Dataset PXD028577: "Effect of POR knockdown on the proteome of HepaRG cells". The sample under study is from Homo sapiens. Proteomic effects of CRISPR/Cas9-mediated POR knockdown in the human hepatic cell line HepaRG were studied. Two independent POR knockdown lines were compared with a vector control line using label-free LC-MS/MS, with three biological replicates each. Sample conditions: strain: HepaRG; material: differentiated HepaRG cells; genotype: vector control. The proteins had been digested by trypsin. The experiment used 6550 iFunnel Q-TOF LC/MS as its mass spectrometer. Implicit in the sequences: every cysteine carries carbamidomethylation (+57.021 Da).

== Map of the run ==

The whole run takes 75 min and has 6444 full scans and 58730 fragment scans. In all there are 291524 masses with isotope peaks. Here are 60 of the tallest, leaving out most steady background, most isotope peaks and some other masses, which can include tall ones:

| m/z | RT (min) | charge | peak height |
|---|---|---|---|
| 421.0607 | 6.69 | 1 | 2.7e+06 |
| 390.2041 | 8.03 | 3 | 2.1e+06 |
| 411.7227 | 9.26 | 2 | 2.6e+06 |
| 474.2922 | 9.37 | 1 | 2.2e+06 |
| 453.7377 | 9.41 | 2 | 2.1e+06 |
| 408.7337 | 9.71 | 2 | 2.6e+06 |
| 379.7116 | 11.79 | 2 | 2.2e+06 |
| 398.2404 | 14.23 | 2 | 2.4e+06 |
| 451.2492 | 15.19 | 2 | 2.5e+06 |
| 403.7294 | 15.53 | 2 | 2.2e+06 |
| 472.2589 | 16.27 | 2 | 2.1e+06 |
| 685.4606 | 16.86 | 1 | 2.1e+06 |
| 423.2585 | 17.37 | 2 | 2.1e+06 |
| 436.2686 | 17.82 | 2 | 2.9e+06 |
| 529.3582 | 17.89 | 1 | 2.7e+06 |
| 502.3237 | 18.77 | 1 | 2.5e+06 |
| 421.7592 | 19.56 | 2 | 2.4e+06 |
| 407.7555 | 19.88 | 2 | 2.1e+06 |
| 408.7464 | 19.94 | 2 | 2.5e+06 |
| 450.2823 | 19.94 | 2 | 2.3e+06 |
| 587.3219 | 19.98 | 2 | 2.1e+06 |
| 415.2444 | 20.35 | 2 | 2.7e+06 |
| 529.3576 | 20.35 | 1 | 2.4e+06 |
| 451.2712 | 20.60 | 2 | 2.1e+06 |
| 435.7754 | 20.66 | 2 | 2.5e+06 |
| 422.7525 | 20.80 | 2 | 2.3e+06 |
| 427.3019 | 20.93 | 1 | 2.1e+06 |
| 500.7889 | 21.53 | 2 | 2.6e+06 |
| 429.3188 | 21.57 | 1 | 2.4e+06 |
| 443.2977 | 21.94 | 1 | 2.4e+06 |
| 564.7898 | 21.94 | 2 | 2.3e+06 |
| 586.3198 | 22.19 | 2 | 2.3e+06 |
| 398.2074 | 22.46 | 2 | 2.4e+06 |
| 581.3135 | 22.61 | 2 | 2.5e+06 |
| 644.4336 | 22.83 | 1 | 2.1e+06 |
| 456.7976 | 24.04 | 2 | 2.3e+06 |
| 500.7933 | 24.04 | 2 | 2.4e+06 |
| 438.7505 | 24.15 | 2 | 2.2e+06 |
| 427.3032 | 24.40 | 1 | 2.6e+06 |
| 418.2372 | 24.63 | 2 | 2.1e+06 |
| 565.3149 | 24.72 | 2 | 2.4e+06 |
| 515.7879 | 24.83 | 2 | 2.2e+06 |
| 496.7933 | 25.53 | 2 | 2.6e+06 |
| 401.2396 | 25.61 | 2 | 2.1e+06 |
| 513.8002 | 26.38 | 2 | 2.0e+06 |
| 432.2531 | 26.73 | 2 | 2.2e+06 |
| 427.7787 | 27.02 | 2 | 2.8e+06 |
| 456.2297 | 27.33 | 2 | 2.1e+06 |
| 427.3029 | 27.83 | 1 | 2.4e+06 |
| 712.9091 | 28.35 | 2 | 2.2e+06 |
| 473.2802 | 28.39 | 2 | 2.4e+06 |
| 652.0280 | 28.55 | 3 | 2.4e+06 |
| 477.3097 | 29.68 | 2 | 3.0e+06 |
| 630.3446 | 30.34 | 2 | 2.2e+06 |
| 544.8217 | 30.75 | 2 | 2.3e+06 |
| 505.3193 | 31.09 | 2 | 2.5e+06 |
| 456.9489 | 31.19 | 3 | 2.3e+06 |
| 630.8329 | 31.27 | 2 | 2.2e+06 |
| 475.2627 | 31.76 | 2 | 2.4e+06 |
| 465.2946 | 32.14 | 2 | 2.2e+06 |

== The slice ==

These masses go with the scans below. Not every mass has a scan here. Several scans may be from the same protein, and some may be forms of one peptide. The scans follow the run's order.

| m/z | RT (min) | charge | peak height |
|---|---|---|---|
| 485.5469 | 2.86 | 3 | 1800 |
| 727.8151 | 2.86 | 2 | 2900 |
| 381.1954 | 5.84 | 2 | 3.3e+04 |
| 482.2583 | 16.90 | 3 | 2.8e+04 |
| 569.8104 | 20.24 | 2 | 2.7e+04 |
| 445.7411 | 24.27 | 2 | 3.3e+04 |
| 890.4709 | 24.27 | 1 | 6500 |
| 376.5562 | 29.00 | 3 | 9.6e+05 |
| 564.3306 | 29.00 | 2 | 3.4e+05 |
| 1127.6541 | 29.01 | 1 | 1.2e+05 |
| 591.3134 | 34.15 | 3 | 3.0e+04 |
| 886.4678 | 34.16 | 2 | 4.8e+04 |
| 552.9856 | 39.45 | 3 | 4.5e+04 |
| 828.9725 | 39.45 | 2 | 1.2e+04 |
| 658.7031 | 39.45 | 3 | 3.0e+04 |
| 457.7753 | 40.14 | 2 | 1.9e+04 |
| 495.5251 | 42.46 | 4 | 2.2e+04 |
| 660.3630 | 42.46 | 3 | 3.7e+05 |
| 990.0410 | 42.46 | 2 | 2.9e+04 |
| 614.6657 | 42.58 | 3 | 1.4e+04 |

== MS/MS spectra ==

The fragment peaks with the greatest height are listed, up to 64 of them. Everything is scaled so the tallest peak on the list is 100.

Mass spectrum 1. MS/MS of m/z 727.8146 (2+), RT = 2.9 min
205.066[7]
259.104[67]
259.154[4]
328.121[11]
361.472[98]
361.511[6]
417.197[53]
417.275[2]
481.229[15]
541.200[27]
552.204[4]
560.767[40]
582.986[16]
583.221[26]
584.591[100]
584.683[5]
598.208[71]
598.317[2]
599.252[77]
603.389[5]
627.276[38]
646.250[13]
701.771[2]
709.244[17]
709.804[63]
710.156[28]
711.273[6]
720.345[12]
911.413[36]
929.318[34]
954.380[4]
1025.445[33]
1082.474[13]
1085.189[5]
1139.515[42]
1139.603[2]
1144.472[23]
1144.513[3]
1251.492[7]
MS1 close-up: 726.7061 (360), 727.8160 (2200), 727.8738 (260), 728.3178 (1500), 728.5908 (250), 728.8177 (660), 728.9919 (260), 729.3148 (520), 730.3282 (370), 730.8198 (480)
Call: GSGGGGGGGGQGSTNYGK, probability 0.90
Ions assigned: y4 = 481.229, y9 = 911.413, y11 +GG = 1025.445, y12 +G = 1082.474, y13 +G = 1139.515, y15++ +GG = 627.276, b4 = 259.104, b16 = 1251.492, b10-H2O = 583.221, b11-H2O = 711.273

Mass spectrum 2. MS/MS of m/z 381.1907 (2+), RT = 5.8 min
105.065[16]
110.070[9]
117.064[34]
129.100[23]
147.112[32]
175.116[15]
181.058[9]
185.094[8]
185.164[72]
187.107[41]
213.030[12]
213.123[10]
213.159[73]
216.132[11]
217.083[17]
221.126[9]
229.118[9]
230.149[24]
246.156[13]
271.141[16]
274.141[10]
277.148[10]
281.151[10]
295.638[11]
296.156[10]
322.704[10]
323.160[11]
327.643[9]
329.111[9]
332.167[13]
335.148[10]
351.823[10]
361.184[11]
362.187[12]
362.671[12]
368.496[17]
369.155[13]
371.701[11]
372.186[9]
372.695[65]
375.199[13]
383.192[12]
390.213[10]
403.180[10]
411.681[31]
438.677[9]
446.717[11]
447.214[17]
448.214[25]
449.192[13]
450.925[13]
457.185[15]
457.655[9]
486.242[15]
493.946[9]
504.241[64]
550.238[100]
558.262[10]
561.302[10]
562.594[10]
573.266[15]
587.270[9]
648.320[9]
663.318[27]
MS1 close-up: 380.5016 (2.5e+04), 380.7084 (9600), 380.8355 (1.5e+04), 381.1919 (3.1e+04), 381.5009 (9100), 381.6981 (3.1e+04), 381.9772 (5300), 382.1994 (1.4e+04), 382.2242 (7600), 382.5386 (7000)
Call: no peptide assigned

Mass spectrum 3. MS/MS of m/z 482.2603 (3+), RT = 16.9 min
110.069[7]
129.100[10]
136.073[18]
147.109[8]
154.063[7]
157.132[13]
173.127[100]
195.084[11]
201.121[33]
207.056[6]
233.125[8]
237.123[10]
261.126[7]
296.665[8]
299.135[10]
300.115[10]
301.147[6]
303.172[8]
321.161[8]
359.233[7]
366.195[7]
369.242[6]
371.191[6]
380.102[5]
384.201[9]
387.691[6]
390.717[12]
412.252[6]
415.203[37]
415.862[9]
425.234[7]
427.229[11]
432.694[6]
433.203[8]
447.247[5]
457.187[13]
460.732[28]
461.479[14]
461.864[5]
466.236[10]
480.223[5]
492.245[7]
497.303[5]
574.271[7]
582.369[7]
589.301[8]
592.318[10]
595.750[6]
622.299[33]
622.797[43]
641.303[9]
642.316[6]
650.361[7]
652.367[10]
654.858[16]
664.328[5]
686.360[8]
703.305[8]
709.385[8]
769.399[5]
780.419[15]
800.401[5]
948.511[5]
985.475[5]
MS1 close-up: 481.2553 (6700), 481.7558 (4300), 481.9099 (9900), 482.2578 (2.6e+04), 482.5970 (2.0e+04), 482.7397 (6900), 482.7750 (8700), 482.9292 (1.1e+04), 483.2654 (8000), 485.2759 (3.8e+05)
Call: HGLNGILVSNHGAR, probability 0.60; or another sequence or form, probability 0.40
Ions assigned: y3 +GAR = 303.172, y6 +SNH = 641.303, y6++ = 321.161, y8++ +LV = 427.229, b2 +HG = 195.084, b6 = 592.318, b6++ = 296.665, y9-H2O = 948.511, Imm-H = 110.069

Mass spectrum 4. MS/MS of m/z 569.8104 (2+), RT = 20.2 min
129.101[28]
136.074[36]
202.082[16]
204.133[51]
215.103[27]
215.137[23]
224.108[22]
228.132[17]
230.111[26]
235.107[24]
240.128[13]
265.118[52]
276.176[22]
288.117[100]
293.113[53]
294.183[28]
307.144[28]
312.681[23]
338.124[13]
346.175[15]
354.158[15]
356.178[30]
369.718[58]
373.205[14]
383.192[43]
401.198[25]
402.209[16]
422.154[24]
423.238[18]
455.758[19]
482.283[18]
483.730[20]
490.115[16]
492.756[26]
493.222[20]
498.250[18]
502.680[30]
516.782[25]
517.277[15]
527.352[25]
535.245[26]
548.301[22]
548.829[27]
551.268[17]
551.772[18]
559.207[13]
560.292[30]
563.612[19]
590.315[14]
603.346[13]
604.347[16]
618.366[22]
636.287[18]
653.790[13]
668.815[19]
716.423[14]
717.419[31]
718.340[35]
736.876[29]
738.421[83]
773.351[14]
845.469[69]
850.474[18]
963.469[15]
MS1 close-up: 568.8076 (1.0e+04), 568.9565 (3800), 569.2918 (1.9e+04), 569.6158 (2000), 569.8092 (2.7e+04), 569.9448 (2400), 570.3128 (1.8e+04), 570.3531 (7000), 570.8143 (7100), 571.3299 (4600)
Call: GETLPPVGVNR, probability 0.90
Ions assigned: y7 = 738.421, y7++ = 369.718, b3 +GET = 288.117, b4 +L = 401.198, b5 +P = 498.250, b9 = 850.474, y6-NH3++ = 312.681, b4-H2O = 383.192, a4 = 373.205
Apparently also in the isolation window: YEELQSLAGK (2+), giving y2 = 204.133, b2 = 293.113, b3 = 422.154, y6 = 603.346, y7 = 716.423, y8 = 845.469

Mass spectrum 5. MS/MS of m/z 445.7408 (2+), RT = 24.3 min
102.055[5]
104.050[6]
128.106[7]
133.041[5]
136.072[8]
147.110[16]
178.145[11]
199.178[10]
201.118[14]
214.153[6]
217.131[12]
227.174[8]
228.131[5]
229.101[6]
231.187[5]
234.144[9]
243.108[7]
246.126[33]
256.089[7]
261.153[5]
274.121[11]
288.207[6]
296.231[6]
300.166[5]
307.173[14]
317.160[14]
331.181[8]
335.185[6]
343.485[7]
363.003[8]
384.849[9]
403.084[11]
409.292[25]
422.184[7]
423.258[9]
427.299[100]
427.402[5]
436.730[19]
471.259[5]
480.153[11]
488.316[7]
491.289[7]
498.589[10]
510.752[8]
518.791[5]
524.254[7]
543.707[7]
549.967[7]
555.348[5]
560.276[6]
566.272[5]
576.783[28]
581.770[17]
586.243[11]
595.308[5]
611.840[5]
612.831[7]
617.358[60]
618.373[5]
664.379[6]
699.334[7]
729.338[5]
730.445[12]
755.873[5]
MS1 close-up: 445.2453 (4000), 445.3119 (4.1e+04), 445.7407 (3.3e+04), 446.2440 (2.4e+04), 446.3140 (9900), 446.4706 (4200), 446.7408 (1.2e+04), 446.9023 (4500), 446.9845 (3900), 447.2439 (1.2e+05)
Call: CIESLLR, probability 0.98
Ions assigned: y4 = 488.316, y5 +E = 617.358, y6 +I = 730.445, b2 +CI = 274.121, a1 = 133.041, a2 = 246.126, precursor-H2O++ = 436.730, Imm-E = 102.055

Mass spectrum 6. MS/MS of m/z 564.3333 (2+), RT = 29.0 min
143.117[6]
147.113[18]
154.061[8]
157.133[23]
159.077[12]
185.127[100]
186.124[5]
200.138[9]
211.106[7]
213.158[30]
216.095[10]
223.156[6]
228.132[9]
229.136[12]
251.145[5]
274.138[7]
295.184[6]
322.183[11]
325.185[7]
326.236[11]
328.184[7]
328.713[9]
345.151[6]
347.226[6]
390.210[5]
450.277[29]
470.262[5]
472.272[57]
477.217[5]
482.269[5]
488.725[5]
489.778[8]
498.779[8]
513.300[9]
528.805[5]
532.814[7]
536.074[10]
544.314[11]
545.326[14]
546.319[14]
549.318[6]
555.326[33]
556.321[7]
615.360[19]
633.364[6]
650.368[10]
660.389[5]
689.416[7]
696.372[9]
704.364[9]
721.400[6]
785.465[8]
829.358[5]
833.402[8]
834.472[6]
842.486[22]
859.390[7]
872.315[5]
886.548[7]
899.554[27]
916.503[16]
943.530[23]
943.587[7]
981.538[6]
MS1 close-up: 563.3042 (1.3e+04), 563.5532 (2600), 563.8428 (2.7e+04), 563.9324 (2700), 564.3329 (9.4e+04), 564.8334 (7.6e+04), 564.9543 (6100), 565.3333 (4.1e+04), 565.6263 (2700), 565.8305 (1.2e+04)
Call: ALTGGIAHLFK, probability 0.99
Ions assigned: y1 +K = 147.113, y4 +HLF = 544.314, y5 +A = 615.360, y7 +GI = 785.465, y8 +G = 842.486, y9 +T = 943.530, y9++ = 472.272, y10++ +L = 528.805, b2 +AL = 185.127, b6 = 513.300, b8 +AH = 721.400, b9 +L = 834.472, b10 +F = 981.538, b4-H2O = 325.185, b10-H2O++ = 482.269, a2 = 157.133, precursor-H2O++ = 555.326, int(TG) = 159.077, int(TGG) = 216.095, int(GGI) = 228.132, int(IAH) = 322.183

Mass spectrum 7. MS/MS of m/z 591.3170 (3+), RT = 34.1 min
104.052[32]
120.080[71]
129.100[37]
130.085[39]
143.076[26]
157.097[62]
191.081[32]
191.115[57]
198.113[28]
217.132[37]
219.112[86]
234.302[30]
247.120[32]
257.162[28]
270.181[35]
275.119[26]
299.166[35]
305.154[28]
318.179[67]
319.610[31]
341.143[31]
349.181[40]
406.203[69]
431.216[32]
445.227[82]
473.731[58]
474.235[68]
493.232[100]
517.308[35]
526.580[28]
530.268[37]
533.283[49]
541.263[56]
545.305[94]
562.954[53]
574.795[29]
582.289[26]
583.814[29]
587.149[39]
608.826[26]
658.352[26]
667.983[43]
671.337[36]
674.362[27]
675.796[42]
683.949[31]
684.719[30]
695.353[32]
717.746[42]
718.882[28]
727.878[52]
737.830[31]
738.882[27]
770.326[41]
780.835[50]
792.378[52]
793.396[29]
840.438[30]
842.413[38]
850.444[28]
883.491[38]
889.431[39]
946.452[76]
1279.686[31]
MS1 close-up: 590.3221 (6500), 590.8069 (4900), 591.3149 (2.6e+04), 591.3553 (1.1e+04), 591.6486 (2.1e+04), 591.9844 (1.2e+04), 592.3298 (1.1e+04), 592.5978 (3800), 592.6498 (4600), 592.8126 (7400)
Call: AFVLNPAIGPEGLSGSSR, probability 0.99
Ions assigned: y3 +SSR = 349.181, y4 +G = 406.203, y5 +S = 493.232, y5++ = 247.120, y8 +EGL = 792.378, y9 +P = 889.431, y10 +G = 946.452, y10++ = 473.731, y11++ +I = 530.268, y14++ +NPA = 671.337, y15++ +L = 727.878, b2 +AF = 219.112, b3 +V = 318.179, b5 +LN = 545.305, b9 = 883.491, b13 = 1279.686, a2 = 191.115, a5 = 517.308, int(GPEG) = 341.143, Imm-F = 120.080, y10++ M+1 = 474.235

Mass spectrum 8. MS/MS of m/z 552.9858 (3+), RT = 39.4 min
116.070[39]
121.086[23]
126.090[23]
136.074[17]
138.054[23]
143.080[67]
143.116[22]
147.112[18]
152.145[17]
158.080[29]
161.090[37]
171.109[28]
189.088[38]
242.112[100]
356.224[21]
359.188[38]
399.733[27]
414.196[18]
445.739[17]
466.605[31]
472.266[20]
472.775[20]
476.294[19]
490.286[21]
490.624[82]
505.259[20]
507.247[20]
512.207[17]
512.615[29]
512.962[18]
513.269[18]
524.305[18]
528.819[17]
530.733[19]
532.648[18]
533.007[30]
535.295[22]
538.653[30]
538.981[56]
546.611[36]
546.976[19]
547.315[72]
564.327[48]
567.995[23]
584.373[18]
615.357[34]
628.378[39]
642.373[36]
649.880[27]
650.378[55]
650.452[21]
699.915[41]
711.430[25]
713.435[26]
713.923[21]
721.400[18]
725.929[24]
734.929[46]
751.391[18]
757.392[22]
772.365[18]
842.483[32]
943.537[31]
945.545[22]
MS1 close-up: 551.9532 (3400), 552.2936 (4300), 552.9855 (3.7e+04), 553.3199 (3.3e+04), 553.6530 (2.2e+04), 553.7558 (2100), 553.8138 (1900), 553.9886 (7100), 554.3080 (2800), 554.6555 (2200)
Relative to scan 6, the neutral mass is about 529.28 Da heavier. The peaks in common include that scan's y1, y5, y8, y9 and y9++.
Call: STAVK(carb)ALTGGIAHLFK, probability 0.90
Ions assigned: y1 +K = 147.112, y5 = 615.357, y8 +GGI = 842.483, y9 +T = 943.537, y9++ = 472.266, y10++ +L = 528.819, y11++ +A = 564.327, y12++ +K(carb) = 649.880, y14++ +AV = 734.929, y14+++ = 490.286, b2 +ST = 189.088, b4 +AV = 359.188, y14-H2O++ = 725.929, b3-H2O = 242.112, b5-NH3 = 513.269, a2 = 161.090, precursor-H2O+++ = 546.976, precursor-NH3+++ = 547.315, int(K(carb)AL) = 356.224

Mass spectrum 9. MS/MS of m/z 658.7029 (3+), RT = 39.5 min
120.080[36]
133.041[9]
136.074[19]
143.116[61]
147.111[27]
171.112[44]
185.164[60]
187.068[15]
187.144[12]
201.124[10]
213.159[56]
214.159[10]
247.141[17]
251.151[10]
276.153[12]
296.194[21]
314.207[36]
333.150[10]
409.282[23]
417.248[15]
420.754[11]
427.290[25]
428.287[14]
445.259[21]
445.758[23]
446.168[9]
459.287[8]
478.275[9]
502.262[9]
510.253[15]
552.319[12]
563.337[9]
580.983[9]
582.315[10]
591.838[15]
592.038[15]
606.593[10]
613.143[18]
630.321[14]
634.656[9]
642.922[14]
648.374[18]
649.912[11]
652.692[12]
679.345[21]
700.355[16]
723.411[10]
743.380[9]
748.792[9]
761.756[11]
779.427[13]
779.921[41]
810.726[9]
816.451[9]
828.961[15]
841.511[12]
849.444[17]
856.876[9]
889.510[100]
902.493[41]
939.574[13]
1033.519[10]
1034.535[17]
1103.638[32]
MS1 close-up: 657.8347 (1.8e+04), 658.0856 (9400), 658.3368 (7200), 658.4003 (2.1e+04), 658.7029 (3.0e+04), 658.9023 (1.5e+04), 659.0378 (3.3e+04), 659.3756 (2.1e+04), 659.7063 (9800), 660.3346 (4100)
Call: AVFVGRPIVWGLAFQGEK, probability 0.99
Ions assigned: y1 +K = 147.111, y2 +E = 276.153, y6 = 679.345, y8 +GL = 849.444, y14++ = 779.427, y15++ +V = 828.961, y16++ +F = 902.493, b2 +AV = 171.112, b4 +FV = 417.248, b8++ = 420.754, b9 +V = 939.574, b10++ +W = 563.337, b11++ +G = 591.838, b12++ +L = 648.374, a2 = 143.116, precursor-H2O+++ = 652.692, Imm-F = 120.080

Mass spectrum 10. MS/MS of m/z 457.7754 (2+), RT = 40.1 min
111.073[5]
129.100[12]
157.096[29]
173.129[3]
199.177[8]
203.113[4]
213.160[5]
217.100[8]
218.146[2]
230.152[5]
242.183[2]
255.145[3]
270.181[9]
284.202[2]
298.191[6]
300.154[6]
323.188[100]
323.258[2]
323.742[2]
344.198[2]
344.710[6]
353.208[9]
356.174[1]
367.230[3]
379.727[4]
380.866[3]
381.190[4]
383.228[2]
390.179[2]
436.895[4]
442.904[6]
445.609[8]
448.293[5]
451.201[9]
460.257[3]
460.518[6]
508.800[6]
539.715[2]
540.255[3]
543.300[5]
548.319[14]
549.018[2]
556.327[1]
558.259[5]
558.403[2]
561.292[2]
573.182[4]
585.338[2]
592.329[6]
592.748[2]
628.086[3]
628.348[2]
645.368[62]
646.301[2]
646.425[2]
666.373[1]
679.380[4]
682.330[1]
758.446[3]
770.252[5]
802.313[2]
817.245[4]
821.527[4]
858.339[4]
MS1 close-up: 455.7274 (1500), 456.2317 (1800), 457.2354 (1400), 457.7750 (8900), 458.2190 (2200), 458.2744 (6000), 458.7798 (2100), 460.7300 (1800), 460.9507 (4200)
Call: GVLPCKLK, probability 0.65; or another sequence or form, probability 0.35
Ions assigned: y4 = 548.319, y5 +P = 645.368, y5++ = 323.188, y6 +L = 758.446, y6++ = 379.727, b2 +GV = 157.096, b3 +L = 270.181, b4 +P = 367.230, y5-NH3 = 628.348, a2 = 129.100, a3 = 242.183, int(VL) = 213.160

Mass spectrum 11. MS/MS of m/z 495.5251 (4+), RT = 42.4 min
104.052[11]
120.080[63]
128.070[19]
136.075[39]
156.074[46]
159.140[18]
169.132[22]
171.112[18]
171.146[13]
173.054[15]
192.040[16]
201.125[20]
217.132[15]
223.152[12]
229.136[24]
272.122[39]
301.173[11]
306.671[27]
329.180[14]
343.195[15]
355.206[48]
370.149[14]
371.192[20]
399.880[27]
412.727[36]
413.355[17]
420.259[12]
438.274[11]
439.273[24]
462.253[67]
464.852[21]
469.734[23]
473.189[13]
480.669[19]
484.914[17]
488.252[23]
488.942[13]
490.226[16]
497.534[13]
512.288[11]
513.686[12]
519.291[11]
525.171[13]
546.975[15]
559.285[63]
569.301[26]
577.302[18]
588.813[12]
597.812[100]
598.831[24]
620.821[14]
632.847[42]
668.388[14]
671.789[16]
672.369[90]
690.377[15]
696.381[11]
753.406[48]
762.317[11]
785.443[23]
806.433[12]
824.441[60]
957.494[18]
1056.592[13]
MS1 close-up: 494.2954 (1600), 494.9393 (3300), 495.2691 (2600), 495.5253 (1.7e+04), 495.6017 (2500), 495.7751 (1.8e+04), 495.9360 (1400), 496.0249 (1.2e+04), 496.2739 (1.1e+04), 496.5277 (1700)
Call: IPNIYAIGDVVAGPMLAHK, probability 0.99
Ions assigned: y3 +AHK = 355.206, y6 +PML = 696.381, y7 +G = 753.406, y8 +A = 824.441, y8++ = 412.727, y9++ +V = 462.253, y11++ +DV = 569.301, y12++ +G = 597.812, b4 = 438.274, b6 +YA = 672.369, b7 +I = 785.443, b9 +GD = 957.494, b10 +V = 1056.592, y12-H2O++ = 588.813, b4-H2O = 420.259, int(GDV) = 272.122, int(GDVV) = 371.192, int(PNIYA) = 559.285, Imm-M = 104.052, Imm-Y = 136.075

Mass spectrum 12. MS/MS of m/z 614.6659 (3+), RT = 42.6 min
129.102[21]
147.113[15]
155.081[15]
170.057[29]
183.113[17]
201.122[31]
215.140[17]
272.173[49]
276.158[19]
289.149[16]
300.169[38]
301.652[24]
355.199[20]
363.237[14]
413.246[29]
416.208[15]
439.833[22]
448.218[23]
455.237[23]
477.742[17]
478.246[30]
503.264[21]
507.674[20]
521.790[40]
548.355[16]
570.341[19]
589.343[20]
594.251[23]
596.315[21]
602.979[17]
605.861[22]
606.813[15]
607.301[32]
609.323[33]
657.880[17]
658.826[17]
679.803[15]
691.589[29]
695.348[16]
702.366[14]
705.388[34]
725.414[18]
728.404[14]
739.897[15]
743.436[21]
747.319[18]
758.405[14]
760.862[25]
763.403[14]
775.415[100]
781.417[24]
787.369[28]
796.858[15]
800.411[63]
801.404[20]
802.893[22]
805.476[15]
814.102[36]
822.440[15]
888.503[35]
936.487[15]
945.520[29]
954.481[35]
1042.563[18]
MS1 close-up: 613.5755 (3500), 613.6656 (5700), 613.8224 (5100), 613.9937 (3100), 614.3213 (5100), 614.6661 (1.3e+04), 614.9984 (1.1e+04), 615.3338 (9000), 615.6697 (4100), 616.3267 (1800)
Call: WLLLCNPGLADTIVEK, probability 0.99
Ions assigned: y1 +K = 147.113, y7 = 775.415, y8 +L = 888.503, y9 +G = 945.520, y10 +P = 1042.563, y10++ = 521.790, y12++ +CN = 658.826, b2 +WL = 300.169, b6 = 800.411, b8 +PG = 954.481, y1-H2O = 129.102, y14-NH3++ = 763.403, a2 = 272.173

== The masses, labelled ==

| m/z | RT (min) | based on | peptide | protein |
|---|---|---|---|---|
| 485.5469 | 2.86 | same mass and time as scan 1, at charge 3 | GSGGGGGGGGQGSTNYGK | HNRNPAB |
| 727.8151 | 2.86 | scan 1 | GSGGGGGGGGQGSTNYGK | HNRNPAB |
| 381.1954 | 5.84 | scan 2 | not assigned | - |
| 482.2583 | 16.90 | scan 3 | HGLNGILVSNHGAR (uncertain) | HAO1, if the peptide is right |
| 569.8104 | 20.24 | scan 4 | GETLPPVGVNR | ACOT1 (or a close relative) |
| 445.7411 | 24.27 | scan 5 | CIESLLR | GCKR |
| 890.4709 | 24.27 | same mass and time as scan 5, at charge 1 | CIESLLR | GCKR |
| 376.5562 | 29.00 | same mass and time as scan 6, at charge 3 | ALTGGIAHLFK | DLD |
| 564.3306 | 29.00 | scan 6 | ALTGGIAHLFK | DLD |
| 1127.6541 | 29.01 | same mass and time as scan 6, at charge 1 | ALTGGIAHLFK | DLD |
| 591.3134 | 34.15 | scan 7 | AFVLNPAIGPEGLSGSSR | GCKR |
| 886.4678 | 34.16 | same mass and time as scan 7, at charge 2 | AFVLNPAIGPEGLSGSSR | GCKR |
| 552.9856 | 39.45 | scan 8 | STAVK(carb)ALTGGIAHLFK | DLD |
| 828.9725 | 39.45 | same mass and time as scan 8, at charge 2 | STAVK(carb)ALTGGIAHLFK | DLD |
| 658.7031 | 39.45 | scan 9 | AVFVGRPIVWGLAFQGEK | HAO1 |
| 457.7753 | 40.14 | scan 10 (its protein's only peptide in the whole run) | GVLPCKLK (uncertain) | GRB10 (or a close relative), if the peptide is right (rests on one peptide) |
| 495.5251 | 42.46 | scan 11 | IPNIYAIGDVVAGPMLAHK | DLD |
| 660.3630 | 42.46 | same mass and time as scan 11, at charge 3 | IPNIYAIGDVVAGPMLAHK | DLD |
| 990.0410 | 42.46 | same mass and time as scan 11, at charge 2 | IPNIYAIGDVVAGPMLAHK | DLD |
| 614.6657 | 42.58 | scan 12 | WLLLCNPGLADTIVEK | PYGB |

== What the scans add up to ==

- Scans 5 and 7: 2 peptides of Glucokinase regulatory protein (GCKR, Q14397). These scans cover residues 242-259 and 534-540 of its 625 residues.
- Scans 6, 8 and 11: 3 peptides of Dihydrolipoyl dehydrogenase, mitochondrial (DLD, P09622). These scans cover residues 128-143 and 347-365 of its 509 residues.